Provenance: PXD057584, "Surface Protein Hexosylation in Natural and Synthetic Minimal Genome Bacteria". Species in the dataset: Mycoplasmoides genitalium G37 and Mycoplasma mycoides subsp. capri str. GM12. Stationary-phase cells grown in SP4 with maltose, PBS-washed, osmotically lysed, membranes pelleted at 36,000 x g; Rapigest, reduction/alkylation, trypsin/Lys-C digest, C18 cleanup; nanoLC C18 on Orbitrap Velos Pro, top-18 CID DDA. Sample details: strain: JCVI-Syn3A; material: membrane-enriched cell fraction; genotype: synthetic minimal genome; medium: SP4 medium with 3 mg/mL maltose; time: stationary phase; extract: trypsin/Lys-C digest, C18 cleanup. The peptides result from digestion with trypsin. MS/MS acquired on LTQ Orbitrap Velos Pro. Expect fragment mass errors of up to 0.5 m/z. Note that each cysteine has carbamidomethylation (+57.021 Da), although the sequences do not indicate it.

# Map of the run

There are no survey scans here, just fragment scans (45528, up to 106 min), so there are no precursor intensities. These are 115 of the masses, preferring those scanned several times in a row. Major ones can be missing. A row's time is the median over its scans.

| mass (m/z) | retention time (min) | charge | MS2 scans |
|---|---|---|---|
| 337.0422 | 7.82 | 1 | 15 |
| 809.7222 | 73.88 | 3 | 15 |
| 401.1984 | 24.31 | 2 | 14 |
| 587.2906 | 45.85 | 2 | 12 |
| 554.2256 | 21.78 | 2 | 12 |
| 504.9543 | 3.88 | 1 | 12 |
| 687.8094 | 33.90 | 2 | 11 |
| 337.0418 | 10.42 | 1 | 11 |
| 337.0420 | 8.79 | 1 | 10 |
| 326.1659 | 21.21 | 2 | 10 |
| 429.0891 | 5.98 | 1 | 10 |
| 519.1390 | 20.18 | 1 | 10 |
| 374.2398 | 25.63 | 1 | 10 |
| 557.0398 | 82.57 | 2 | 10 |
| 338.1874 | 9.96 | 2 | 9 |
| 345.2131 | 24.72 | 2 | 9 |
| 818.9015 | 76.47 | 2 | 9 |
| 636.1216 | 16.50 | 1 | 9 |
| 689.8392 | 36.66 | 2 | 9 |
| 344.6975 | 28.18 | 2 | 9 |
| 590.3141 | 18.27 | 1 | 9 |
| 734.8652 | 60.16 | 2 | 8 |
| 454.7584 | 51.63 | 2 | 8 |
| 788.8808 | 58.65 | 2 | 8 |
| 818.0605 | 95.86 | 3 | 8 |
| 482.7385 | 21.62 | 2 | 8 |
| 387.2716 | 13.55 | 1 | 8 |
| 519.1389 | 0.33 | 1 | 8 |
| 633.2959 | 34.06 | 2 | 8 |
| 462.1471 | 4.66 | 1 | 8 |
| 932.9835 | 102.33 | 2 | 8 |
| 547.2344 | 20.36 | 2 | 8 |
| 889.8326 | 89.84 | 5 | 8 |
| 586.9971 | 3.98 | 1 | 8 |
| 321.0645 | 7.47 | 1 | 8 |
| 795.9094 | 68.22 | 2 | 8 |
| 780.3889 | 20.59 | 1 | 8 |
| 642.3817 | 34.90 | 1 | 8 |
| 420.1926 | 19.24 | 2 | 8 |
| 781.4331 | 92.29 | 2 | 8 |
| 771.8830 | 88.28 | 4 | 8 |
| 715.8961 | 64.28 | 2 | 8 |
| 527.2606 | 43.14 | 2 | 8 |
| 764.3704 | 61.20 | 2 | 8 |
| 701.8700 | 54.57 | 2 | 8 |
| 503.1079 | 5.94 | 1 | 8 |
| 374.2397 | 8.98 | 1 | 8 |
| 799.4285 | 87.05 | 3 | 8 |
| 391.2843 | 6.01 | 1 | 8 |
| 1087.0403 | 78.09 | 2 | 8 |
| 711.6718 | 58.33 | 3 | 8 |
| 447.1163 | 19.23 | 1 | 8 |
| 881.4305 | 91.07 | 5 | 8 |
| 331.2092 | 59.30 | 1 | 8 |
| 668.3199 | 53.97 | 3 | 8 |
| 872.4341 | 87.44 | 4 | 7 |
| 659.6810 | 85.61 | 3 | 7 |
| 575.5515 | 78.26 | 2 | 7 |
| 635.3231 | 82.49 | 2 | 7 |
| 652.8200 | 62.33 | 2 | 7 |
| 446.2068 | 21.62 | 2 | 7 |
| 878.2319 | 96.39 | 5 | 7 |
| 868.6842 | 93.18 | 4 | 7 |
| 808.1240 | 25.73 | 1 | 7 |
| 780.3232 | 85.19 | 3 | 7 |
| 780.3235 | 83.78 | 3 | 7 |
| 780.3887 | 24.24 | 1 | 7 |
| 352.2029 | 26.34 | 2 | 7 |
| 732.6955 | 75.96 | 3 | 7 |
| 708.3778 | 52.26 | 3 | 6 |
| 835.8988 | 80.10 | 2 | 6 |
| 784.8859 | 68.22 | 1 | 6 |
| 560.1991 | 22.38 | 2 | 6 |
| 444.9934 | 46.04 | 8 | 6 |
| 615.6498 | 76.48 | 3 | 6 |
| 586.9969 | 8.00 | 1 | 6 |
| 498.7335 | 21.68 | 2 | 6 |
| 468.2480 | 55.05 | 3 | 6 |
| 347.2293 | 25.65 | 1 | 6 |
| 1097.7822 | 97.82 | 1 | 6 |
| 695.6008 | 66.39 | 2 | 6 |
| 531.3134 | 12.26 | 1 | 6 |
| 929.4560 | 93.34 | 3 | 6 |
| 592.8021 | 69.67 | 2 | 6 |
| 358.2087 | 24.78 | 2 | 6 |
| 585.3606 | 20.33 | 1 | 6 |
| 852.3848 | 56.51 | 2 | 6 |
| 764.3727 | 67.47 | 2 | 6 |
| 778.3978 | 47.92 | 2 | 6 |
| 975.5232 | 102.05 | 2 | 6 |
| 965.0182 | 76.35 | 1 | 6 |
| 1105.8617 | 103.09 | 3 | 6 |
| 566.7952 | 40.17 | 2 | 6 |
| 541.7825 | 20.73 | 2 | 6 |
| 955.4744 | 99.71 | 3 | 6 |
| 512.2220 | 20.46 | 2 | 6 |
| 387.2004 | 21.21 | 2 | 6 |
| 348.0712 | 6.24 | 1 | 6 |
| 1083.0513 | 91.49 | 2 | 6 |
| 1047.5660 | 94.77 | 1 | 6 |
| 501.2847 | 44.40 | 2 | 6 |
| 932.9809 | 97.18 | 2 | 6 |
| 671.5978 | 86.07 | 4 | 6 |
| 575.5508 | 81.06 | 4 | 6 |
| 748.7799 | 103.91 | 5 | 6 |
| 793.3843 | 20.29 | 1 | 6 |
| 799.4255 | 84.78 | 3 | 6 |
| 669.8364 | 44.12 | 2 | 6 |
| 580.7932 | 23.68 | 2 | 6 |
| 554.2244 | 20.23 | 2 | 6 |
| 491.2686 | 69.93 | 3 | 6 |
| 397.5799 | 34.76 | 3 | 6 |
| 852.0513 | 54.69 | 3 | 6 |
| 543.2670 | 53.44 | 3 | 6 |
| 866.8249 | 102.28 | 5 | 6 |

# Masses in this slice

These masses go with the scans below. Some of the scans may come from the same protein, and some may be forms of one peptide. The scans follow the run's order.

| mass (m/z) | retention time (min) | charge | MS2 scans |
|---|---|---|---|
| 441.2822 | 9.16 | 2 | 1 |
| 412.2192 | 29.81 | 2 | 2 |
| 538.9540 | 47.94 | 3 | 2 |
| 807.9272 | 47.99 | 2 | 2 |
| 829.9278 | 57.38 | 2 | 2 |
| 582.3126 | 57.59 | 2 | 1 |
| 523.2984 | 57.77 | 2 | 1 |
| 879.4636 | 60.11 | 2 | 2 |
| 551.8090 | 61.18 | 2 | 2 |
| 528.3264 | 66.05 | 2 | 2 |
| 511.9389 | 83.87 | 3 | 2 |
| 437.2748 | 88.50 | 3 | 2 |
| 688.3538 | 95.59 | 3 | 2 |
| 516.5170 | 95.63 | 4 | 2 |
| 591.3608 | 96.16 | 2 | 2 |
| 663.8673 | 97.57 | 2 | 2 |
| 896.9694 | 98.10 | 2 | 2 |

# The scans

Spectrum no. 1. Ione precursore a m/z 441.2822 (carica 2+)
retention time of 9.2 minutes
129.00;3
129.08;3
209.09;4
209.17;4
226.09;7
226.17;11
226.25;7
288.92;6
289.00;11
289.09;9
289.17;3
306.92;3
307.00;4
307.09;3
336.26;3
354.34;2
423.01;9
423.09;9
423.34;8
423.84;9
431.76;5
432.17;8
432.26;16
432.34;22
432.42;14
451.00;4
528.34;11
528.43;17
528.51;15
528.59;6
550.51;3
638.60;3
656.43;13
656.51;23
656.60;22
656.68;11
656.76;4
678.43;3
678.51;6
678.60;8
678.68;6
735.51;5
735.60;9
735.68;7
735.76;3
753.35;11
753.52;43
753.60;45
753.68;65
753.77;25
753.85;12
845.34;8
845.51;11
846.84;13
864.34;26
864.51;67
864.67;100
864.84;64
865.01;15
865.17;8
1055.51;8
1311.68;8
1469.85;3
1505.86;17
Likeliest peptide: KPKPVQGK, very likely
Source protein: a variant or close relative of DNA-directed RNA polymerase subunit beta' (rpoC, Q6MRX5, Mycoplasma mycoides)
Identified fragments: y5+ 528.43; y6+ 656.51; y7+ 753.68; b2+ 226.17; b3+ 354.34; b5+ 550.51; b6+ 678.60; b7+ 735.60; y1-H2O+ 129.08; y6-H2O+ 638.60; b2-NH3+ 209.17; b3-H2O+ 336.26; a4+ 423.34; prec-H2O++ 432.34

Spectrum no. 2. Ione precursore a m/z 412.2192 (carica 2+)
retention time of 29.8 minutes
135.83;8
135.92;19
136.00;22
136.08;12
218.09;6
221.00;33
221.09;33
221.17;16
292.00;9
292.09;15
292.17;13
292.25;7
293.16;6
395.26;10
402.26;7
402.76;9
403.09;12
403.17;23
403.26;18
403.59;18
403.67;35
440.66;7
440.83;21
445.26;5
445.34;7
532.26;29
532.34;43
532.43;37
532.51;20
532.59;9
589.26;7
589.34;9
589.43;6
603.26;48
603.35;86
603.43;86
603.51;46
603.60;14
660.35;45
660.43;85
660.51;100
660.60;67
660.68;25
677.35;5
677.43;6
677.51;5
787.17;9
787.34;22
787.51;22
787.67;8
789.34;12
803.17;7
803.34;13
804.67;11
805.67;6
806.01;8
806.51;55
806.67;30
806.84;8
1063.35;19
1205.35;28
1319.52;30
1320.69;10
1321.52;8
Likeliest peptide: YGASNLAK, near certain
Source protein: Protein GrpE (grpE, Q6MT05, Mycoplasma mycoides)
Identified fragments: y2+ 218.09; y4+ 445.34; y5+ 532.34; y6+ 603.43; y7+ 660.51; b2+ 221.09; b3+ 292.09; b7+ 677.43; b6-NH3+ 589.34; prec-H2O++ 403.67

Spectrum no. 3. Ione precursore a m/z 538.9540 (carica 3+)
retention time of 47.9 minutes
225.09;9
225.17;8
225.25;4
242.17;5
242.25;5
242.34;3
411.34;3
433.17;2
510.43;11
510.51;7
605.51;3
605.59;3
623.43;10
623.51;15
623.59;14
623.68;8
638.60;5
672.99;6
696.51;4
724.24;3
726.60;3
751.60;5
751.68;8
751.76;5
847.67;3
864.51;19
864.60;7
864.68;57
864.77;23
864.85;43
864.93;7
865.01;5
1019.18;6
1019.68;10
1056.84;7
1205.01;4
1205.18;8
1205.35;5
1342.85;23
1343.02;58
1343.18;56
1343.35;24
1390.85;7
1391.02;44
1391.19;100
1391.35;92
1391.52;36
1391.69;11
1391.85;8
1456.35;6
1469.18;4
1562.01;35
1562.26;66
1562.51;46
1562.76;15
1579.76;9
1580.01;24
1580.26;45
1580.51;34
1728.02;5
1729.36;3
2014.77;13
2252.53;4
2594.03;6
Likeliest peptide: SHGEVLKPETINYK, toss-up
Source protein: DNA-directed RNA polymerase subunit beta' (rpoC, Q6MRX5, Mycoplasma mycoides), if the peptide is right
Identified fragments: y5+ 638.60; y7+ 864.68; y7++ 433.17; y10+ 1205.01; y12+ 1391.19; b2+ 225.17; b4+ 411.34; b5+ 510.43; b6+ 623.51; b7+ 751.68; y7-NH3+ 847.67; b6-H2O+ 605.51

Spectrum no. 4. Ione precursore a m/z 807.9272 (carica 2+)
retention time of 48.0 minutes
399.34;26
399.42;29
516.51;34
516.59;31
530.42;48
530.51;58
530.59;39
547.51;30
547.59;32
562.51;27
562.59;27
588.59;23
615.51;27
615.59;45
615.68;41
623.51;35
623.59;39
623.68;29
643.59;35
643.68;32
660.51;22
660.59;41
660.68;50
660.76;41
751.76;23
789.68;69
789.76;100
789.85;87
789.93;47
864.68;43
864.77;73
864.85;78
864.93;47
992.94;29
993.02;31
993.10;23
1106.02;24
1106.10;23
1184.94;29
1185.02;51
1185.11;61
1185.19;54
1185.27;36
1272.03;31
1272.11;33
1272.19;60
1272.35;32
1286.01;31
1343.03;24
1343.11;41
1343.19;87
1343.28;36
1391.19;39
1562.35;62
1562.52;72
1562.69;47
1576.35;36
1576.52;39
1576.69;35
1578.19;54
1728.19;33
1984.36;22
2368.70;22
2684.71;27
Likeliest peptide: SHGEVLKPETINYK, long shot
Source protein: DNA-directed RNA polymerase subunit beta' (rpoC, Q6MRX5, Mycoplasma mycoides), if the peptide is right
Identified fragments: y7+ 864.85; y8+ 993.02; y9+ 1106.02; y12+ 1391.19; b6+ 623.59; b7+ 751.76

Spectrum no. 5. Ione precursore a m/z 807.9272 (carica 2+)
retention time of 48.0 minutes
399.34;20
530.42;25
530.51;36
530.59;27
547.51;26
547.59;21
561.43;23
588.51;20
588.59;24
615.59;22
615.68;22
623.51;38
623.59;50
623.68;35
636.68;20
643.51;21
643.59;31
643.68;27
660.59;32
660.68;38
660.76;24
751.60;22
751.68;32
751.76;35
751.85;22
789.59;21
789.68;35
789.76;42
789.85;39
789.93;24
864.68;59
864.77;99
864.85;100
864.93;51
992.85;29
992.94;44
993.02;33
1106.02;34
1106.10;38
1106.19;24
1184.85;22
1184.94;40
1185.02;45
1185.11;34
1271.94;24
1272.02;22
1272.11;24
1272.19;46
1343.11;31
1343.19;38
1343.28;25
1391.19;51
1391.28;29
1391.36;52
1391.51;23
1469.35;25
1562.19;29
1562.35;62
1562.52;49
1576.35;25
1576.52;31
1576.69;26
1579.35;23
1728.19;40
Likeliest peptide: no reliable match

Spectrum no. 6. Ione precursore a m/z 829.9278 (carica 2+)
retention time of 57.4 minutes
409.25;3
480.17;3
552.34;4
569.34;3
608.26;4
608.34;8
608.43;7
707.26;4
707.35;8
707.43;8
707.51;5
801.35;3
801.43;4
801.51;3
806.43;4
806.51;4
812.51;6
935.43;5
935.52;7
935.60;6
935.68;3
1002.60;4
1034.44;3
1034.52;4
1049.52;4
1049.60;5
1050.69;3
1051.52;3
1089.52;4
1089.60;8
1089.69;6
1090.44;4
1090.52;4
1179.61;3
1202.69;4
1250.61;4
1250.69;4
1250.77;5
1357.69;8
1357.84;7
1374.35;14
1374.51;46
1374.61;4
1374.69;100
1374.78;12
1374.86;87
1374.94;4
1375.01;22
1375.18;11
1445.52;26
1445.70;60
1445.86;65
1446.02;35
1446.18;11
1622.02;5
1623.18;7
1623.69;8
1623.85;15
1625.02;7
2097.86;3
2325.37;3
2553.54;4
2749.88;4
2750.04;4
Likeliest peptide: VNAPNNNEVVQAYVK, near certain
Source protein: Protein GrpE (grpE, Q6MT05, Mycoplasma mycoides)
Identified fragments: y3+ 409.25; y4+ 480.17; y5+ 608.34; y6+ 707.43; y7+ 806.43; y8+ 935.68; y9+ 1049.60; y12+ 1374.69; y13+ 1445.86; b10+ 1051.52; b11+ 1179.61; b12+ 1250.77; y12-NH3+ 1357.69; b10-NH3+ 1034.52; y9+ M+1 1050.69

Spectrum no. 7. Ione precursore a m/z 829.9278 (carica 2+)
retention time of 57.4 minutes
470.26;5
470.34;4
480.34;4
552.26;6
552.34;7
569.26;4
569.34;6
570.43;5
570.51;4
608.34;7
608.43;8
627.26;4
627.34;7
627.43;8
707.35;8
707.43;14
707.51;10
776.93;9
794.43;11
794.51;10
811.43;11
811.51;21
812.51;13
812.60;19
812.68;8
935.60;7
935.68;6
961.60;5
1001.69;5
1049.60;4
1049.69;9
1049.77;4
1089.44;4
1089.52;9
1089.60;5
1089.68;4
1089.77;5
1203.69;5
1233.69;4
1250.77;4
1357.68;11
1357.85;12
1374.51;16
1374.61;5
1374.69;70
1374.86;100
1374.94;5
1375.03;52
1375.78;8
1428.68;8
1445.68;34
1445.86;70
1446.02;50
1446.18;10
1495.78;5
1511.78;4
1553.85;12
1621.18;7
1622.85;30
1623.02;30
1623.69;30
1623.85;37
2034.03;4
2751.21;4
The same precursor as scan 6 and at about the same time. The peaks in common include scan 6's b12+, y4+, y5+, y6+, y9+, y12+ and y13+.
Likeliest peptide: VNAPNNNEVVQAYVK, very likely
Source protein: Protein GrpE (grpE, Q6MT05, Mycoplasma mycoides)
Identified fragments: y4+ 480.34; y5+ 608.43; y6+ 707.43; y9+ 1049.69; y12+ 1374.86; y13+ 1445.86; b12+ 1250.77; y12-NH3+ 1357.85; y13-NH3+ 1428.68; b12-NH3+ 1233.69; b14-NH3+ 1495.78

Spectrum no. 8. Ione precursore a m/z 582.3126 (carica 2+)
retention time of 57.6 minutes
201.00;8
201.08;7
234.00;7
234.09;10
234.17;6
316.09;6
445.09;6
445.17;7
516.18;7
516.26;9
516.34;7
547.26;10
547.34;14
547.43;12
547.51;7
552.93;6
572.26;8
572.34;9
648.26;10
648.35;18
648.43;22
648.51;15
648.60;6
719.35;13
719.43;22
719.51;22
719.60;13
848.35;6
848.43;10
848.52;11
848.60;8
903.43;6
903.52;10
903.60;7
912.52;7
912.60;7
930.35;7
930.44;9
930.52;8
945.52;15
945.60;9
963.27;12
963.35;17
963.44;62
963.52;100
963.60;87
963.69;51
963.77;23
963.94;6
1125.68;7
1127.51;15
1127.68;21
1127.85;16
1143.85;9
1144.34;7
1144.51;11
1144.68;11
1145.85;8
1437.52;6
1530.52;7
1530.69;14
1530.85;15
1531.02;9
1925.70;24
Likeliest peptide: SIDEATSLISK, near certain
Source protein: DNA-directed RNA polymerase subunit beta' (rpoC, Q6MRX5, Mycoplasma mycoides)
Identified fragments: y2+ 234.09; y5+ 547.34; y6+ 648.43; y7+ 719.51; y8+ 848.52; y9+ 963.52; b2+ 201.00; b3+ 316.09; b4+ 445.17; b5+ 516.26; b9+ 930.44; y9-H2O+ 945.52; b9-H2O+ 912.52

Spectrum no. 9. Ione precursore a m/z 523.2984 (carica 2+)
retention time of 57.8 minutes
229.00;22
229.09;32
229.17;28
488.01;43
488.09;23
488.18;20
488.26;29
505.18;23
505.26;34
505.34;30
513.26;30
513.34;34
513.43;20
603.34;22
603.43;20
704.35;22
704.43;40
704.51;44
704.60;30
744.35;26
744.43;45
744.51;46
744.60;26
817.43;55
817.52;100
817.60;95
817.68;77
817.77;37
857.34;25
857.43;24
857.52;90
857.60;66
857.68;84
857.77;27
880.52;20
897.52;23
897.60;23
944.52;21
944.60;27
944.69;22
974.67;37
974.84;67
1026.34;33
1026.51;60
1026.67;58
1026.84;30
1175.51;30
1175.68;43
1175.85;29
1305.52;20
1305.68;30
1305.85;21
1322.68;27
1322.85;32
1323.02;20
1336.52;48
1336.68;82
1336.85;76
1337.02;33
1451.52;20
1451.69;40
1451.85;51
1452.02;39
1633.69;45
Likeliest peptide: VELTESIVR, toss-up / VEITESIVR, long shot
The sequence fits with Ile and with Leu.
Source protein: DNA-directed RNA polymerase subunit beta' (rpoC, Q6MRX5, Mycoplasma mycoides), if the peptide is right
Identified fragments for the leading candidate: y5+ 603.34; y6+ 704.51; y7+ 817.52; b2+ 229.09; a7+ 744.60

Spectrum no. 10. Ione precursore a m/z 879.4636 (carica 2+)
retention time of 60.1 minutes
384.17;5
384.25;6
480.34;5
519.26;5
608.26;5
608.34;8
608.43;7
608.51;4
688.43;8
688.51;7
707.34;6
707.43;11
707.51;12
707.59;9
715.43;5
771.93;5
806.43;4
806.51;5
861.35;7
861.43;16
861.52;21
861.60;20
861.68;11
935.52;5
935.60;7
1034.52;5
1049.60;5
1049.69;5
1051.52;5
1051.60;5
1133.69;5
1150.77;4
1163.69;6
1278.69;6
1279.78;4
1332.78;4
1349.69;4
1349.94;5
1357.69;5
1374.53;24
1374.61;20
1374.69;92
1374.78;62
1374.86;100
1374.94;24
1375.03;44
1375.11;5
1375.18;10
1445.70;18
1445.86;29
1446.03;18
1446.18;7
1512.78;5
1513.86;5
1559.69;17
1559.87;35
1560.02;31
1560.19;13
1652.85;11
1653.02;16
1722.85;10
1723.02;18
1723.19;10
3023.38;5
Compared with scan 6, the neutral mass is about 99.07 Da heavier. Shared peaks include scan 6's y4+, y5+, y6+, y9+, y12+ and y13+. Moved by the same mass: scan 6's b10+ to 1150.77 (b11+ here), b11+ to 1278.69 (b12+ here), b12+ to 1349.94 (b13+ here).
Likeliest peptide: VVNAPNNNEVVQAYVK, near certain
Source protein: Protein GrpE (grpE, Q6MT05, Mycoplasma mycoides)
Identified fragments: y4+ 480.34; y5+ 608.34; y6+ 707.51; y9+ 1049.69; y10+ 1163.69; y12+ 1374.86; y13+ 1445.86; y14+ 1559.87; b4+ 384.25; b10+ 1051.60; b11+ 1150.77; b12+ 1278.69; b13+ 1349.94; b14+ 1512.78; y12-NH3+ 1357.69; b10-NH3+ 1034.52; b11-NH3+ 1133.69; b13-NH3+ 1332.78; b12+ M+1 1279.78; b14+ M+1 1513.86

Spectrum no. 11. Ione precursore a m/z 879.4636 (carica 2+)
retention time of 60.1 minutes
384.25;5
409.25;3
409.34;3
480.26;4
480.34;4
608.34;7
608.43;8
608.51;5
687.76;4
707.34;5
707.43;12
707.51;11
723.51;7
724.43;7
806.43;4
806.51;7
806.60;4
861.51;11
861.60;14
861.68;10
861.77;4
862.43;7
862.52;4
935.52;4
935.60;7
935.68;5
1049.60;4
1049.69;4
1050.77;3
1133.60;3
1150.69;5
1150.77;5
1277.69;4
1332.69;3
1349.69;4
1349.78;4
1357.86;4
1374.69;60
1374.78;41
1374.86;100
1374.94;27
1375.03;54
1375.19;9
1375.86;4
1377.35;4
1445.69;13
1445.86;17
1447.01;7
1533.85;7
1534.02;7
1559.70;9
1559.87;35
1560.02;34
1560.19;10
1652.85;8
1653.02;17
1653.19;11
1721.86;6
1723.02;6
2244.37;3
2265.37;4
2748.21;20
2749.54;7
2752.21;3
Same precursor as scan 10 and at about the same time. Shared peaks include that scan's b13+, y4+, y5+, y6+, y9+, y12+, y13+ and y14+.
Likeliest peptide: VVNAPNNNEVVQAYVK, near certain
Source protein: Protein GrpE (grpE, Q6MT05, Mycoplasma mycoides)
Identified fragments: y3+ 409.25; y4+ 480.26; y5+ 608.43; y6+ 707.43; y7+ 806.60; y9+ 1049.60; y11+ 1277.69; y12+ 1374.86; y13+ 1445.86; y13++ 723.51; y14+ 1559.87; b4+ 384.25; b11+ 1150.77; b13+ 1349.69; y12-NH3+ 1357.86; b11-NH3+ 1133.60; b13-NH3+ 1332.69; y13+ M+1 1447.01

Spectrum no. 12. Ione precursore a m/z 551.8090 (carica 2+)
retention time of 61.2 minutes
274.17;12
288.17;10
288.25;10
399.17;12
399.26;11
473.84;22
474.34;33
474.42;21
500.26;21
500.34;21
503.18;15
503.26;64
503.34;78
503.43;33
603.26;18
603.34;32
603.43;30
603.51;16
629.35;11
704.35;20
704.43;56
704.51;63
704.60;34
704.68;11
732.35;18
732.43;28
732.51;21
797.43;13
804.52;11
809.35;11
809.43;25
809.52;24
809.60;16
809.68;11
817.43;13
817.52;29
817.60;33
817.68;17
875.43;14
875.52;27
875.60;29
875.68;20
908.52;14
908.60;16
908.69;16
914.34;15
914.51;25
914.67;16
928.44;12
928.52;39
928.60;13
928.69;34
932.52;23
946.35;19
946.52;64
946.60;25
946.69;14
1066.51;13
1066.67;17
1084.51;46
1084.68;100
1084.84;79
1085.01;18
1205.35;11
Likeliest peptide: GVELTESIVR, very likely / GVEITESIVR, long shot
The sequence fits with Ile and with Leu.
Source protein: DNA-directed RNA polymerase subunit beta' (rpoC, Q6MRX5, Mycoplasma mycoides)
Identified fragments for the leading candidate: y2+ 274.17; y4+ 474.34; y5+ 603.34; y6+ 704.51; y7+ 817.60; y8+ 946.52; y8++ 473.84; b4+ 399.17; b5+ 500.26; b6+ 629.35; b9+ 928.52

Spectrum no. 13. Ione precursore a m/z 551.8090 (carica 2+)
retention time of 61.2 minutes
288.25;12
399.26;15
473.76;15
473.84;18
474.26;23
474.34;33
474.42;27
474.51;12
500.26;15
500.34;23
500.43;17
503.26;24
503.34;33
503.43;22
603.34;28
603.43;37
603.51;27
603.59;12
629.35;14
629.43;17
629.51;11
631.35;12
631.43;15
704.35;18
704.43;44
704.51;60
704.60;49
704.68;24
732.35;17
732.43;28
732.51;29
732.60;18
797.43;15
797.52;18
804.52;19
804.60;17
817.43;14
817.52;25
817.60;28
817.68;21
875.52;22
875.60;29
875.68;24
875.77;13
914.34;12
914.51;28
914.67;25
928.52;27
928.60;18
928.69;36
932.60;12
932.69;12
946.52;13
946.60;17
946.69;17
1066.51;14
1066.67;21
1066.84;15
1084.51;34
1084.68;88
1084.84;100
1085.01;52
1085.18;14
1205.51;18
Same precursor as scan 12 and at about the same time. The peaks in common include scan 12's b6+, b9+, y4+, y5+, y6+, y7+, y8+ and y8++.
Likeliest peptide: GVELTESIVR, likely / GVEITESIVR, long shot
The sequence fits with Ile and with Leu.
Source protein: DNA-directed RNA polymerase subunit beta' (rpoC, Q6MRX5, Mycoplasma mycoides)
Identified fragments for the leading candidate: y4+ 474.34; y5+ 603.43; y6+ 704.51; y7+ 817.60; y8+ 946.60; y8++ 473.84; b4+ 399.26; b5+ 500.34; b6+ 629.43; b9+ 928.69

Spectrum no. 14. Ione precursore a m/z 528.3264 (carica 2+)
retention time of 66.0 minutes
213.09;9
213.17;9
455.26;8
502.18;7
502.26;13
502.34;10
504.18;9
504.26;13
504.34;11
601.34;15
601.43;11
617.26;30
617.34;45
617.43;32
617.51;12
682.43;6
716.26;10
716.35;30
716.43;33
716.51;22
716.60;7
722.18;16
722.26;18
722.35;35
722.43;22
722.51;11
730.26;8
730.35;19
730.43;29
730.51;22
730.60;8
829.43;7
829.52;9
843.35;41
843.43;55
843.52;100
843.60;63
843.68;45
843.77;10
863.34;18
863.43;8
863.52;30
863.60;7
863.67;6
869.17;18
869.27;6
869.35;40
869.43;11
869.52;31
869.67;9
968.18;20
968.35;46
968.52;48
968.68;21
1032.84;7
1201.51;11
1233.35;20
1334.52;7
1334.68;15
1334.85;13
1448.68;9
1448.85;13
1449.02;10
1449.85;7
Likeliest peptide: VLLEVQNLK, likely
Source protein: Protein GrpE (grpE, Q6MT05, Mycoplasma mycoides), if the peptide is right
Identified fragments: y4+ 502.26; y5+ 601.34; y6+ 730.43; y7+ 843.52; b2+ 213.17; b4+ 455.26; b6+ 682.43

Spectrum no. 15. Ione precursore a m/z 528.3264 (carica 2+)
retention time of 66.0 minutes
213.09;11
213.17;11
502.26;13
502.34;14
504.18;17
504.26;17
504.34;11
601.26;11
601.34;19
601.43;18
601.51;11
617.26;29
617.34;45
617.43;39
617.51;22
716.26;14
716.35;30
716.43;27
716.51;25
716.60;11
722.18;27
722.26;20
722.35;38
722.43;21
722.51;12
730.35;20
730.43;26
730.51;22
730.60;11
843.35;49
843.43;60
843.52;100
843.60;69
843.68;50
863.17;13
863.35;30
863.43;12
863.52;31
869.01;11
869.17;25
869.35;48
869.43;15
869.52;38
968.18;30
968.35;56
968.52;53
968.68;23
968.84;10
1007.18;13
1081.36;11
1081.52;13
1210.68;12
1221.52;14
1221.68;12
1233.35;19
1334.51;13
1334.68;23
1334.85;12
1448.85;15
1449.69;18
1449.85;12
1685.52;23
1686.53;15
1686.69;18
Likeliest peptide: VLLEVQNLK, toss-up
Source protein: Protein GrpE (grpE, Q6MT05, Mycoplasma mycoides), if the peptide is right
Identified fragments: y4+ 502.34; y5+ 601.34; y6+ 730.43; y7+ 843.52; b2+ 213.17

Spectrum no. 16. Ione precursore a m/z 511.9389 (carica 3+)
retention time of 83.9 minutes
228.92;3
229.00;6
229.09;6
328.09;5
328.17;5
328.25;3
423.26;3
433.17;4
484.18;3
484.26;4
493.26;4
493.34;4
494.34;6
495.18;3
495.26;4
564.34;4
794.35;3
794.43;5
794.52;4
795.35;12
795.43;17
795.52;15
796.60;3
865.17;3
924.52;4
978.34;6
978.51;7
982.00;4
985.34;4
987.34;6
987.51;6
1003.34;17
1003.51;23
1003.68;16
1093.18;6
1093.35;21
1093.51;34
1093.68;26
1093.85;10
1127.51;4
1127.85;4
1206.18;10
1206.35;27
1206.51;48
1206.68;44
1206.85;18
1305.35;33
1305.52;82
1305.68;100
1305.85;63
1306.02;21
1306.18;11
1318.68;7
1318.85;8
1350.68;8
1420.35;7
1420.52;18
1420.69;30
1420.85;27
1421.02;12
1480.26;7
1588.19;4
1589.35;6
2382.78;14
Likeliest peptide: LDVIDLINDPNHR, very likely
Source protein: DNA-directed RNA polymerase subunit beta' (rpoC, Q6MRX5, Mycoplasma mycoides)
Identified fragments: y7++ 433.17; y8+ 978.51; y9+ 1093.51; y10+ 1206.51; y11+ 1305.68; y12+ 1420.69; b2+ 229.00; b3+ 328.17; b4-H2O+ 423.26

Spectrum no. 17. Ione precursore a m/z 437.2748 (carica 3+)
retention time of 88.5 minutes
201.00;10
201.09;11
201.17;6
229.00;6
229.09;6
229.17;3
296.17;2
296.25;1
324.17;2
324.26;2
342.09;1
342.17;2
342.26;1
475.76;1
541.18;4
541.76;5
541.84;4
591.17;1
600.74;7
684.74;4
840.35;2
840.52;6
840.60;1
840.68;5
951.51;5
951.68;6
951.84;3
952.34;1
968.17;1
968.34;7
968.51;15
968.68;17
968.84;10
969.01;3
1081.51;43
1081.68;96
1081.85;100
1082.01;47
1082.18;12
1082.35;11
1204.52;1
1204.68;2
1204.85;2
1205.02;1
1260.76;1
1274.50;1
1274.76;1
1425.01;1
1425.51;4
Likeliest peptide: DLIQPLEILKK, very likely
Source protein: Protein GrpE (grpE, Q6MT05, Mycoplasma mycoides)
Identified fragments: y7+ 840.52; y8+ 968.68; y9+ 1081.85; y9++ 541.76; b2+ 229.09; y8-NH3+ 951.68; a2+ 201.09

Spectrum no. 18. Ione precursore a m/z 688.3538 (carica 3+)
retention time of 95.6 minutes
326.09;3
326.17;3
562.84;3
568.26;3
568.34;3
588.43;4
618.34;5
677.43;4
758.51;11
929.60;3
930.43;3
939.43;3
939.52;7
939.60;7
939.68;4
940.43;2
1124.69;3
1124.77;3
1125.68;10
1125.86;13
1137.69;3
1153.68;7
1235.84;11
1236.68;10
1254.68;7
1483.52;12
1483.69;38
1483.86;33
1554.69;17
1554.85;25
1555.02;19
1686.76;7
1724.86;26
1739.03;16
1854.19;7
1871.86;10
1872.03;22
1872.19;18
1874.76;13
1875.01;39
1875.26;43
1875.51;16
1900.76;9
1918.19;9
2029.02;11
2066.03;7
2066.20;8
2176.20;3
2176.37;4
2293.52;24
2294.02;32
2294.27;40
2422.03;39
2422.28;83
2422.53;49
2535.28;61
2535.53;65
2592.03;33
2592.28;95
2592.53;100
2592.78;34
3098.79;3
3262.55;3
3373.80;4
Likeliest peptide: MGHIELEEPVTHIWMLK, very likely
Source protein: DNA-directed RNA polymerase subunit beta' (rpoC, Q6MRX5, Mycoplasma mycoides)
Identified fragments: y9+ 1124.77; y9++ 562.84; y15+ 1875.26; b3+ 326.09; b8+ 939.60; y10-H2O++ 618.34

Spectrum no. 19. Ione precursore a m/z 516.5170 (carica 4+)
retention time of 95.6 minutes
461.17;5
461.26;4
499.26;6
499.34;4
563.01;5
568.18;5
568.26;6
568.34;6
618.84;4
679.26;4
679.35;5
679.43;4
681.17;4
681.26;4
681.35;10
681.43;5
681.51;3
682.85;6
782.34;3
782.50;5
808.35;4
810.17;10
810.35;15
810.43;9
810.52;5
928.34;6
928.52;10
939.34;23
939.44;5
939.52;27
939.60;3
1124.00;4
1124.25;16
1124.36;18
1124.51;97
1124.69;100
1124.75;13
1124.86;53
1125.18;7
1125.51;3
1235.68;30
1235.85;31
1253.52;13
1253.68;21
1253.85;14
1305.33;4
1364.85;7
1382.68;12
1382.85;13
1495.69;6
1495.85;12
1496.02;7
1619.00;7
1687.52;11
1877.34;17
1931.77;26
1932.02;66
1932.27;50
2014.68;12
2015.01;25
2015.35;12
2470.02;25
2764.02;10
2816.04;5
Same neutral mass as scan 18, at another charge and at about the same time. The peaks in common include scan 18's b8+, y9+ and y9++.
Likeliest peptide: MGHIELEEPVTHIWMLK, very likely
Source protein: DNA-directed RNA polymerase subunit beta' (rpoC, Q6MRX5, Mycoplasma mycoides)
Identified fragments: y7+ 928.52; y9+ 1124.69; y9++ 563.01; y10+ 1253.68; y11+ 1382.85; y12+ 1495.85; y12+++ 499.26; y16+ 1932.02; b5+ 568.18; b6+ 681.35; b7+ 810.35; b8+ 939.52; y10-H2O+ 1235.68; y11-H2O+ 1364.85; y11-H2O++ 682.85; b8-H2O++ 461.17; a7+ 782.50

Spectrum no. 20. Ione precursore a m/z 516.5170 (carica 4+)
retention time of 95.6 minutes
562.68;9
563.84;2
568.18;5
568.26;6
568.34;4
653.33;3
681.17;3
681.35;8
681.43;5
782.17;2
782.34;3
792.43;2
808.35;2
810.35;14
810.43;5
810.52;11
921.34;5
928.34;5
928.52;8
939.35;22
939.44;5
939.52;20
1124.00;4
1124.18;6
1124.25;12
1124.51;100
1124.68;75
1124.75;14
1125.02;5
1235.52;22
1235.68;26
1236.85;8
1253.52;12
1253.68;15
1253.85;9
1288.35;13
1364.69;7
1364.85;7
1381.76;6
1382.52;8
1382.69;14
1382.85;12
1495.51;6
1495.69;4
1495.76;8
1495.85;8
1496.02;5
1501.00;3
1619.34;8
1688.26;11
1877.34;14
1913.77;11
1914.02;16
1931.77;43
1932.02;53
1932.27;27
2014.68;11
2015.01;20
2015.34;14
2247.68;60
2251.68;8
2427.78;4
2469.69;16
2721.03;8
Same precursor as scan 19 and at about the same time. The peaks in common include that scan's b8+, y7+, y9+, y9++, y10+, y11+, y12+ and y16+.
Likeliest peptide: MGHIELEEPVTHIWMLK, very likely
Source protein: DNA-directed RNA polymerase subunit beta' (rpoC, Q6MRX5, Mycoplasma mycoides)
Identified fragments: y7+ 928.52; y9+ 1124.51; y9++ 562.68; y10+ 1253.68; y11+ 1382.69; y12+ 1495.85; y16+ 1932.02; b5+ 568.18; b6+ 681.35; b7+ 810.35; b8+ 939.35; y10-H2O+ 1235.68; y11-H2O+ 1364.69; y16-H2O+ 1914.02; b7-H2O+ 792.43; b8-H2O+ 921.34; a6+ 653.33; a7+ 782.34; y10-H2O+ M+1 1236.85

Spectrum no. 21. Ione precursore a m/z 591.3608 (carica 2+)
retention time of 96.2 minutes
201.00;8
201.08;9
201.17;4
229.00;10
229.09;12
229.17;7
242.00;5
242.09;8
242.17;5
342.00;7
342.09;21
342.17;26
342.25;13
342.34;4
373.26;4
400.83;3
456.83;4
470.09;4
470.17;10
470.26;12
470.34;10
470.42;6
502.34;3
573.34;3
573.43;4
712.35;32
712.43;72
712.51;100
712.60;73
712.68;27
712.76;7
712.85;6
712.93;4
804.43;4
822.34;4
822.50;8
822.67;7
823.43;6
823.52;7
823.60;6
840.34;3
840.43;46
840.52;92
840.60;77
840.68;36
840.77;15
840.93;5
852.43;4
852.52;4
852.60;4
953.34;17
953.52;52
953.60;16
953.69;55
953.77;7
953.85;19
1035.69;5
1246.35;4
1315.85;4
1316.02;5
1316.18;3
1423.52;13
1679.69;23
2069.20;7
Relative to scan 17, the neutral mass is about 128.10 Da lighter. Shared peaks include that scan's b2+. Shifted by that mass: scan 17's y7+ to 712.51 (y6+ here), y8+ to 840.52 (y7+ here), y9+ to 953.69 (y8+ here).
Likeliest peptide: DLIQPLEILK, near certain
Source protein: Protein GrpE (grpE, Q6MT05, Mycoplasma mycoides)
Identified fragments: y3+ 373.26; y4+ 502.34; y6+ 712.51; y7+ 840.52; y8+ 953.69; b2+ 229.09; b3+ 342.17; b4+ 470.26; b9+ 1035.69; y2-H2O+ 242.09; y7-H2O+ 822.50; a2+ 201.08

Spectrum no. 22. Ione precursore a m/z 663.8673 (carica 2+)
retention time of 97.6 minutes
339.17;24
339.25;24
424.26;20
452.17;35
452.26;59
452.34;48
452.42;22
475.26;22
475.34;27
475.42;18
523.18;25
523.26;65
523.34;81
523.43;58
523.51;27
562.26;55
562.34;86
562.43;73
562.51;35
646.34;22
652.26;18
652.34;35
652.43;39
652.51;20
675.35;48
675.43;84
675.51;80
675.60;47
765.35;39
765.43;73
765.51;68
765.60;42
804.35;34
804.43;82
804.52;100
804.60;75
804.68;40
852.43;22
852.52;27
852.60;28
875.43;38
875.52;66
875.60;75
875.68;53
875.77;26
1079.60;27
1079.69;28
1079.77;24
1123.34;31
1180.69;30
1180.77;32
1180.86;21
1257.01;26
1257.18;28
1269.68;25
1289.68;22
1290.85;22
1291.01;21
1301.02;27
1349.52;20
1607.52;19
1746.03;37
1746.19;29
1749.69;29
Likeliest peptide: [-17.0265]-QLNLAEISNLTK, near certain
Source protein: Protein GrpE (grpE, Q6MT05, Mycoplasma mycoides)
Identified fragments: y4+ 475.34; y5+ 562.34; y6+ 675.43; y7+ 804.52; y8+ 875.60; b3+ 339.25; b4+ 452.26; b5+ 523.34; b6+ 652.43; b7+ 765.43; b8+ 852.60; b10+ 1079.69; b11+ 1180.77; a4+ 424.26

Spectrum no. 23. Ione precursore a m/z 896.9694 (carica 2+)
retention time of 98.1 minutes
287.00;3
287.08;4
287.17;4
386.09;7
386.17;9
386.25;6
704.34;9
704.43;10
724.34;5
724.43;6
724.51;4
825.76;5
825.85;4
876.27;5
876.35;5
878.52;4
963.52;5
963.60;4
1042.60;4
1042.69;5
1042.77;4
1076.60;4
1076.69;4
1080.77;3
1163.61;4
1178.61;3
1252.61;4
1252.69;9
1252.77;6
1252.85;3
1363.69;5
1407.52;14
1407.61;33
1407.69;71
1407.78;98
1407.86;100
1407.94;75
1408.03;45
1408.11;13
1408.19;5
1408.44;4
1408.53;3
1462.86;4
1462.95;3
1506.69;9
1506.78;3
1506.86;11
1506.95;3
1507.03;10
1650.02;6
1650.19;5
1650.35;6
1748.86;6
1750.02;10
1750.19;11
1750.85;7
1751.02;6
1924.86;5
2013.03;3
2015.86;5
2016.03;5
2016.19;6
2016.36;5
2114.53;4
Likeliest peptide: NTAVPFSIDEATSLISK, very likely
Source protein: DNA-directed RNA polymerase subunit beta' (rpoC, Q6MRX5, Mycoplasma mycoides)
Identified fragments: y9+ 963.52; y10+ 1076.69; y11+ 1163.61; y13+ 1407.86; y13++ 704.43; y14+ 1506.86; b3+ 287.08; b4+ 386.17

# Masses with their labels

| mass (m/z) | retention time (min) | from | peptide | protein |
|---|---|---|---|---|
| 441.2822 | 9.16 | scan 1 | KPKPVQGK | a variant or close relative of rpoC |
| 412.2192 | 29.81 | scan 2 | YGASNLAK | grpE |
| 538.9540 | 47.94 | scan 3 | SHGEVLKPETINYK (only a guess) | rpoC, if the peptide is right |
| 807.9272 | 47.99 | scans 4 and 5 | SHGEVLKPETINYK (only a guess) | rpoC, if the peptide is right |
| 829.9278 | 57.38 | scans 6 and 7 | VNAPNNNEVVQAYVK | grpE |
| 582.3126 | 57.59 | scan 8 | SIDEATSLISK | rpoC |
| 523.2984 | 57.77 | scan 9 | VELTESIVR (only a guess) | rpoC, if the peptide is right |
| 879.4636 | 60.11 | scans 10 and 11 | VVNAPNNNEVVQAYVK | grpE |
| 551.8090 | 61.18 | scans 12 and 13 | GVELTESIVR | rpoC |
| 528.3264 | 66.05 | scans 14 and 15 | VLLEVQNLK (uncertain) | grpE, if the peptide is right |
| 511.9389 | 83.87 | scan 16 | LDVIDLINDPNHR | rpoC |
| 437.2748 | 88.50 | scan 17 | DLIQPLEILKK | grpE |
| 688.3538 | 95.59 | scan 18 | MGHIELEEPVTHIWMLK | rpoC |
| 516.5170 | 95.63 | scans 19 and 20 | MGHIELEEPVTHIWMLK | rpoC |
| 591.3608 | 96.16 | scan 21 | DLIQPLEILK | grpE |
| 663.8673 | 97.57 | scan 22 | [-17.0265]-QLNLAEISNLTK | grpE |
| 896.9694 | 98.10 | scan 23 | NTAVPFSIDEATSLISK | rpoC |

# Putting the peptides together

- Scans 1, 8, 12, 13, 16, 18, 19, 20 and 23: 6 peptides of DNA-directed RNA polymerase subunit beta' (rpoC, Q6MRX5, Mycoplasma mycoides) or of its close relatives. Scans 3, 4 and 9 may belong here too.
- Scans 2, 6, 7, 10, 11, 17, 21 and 22: 6 peptides of Protein GrpE (grpE, Q6MT05, Mycoplasma mycoides). These scans cover residues 69-80 and 92-126 of its 200 residues. Scans 14 and 15 may belong here too.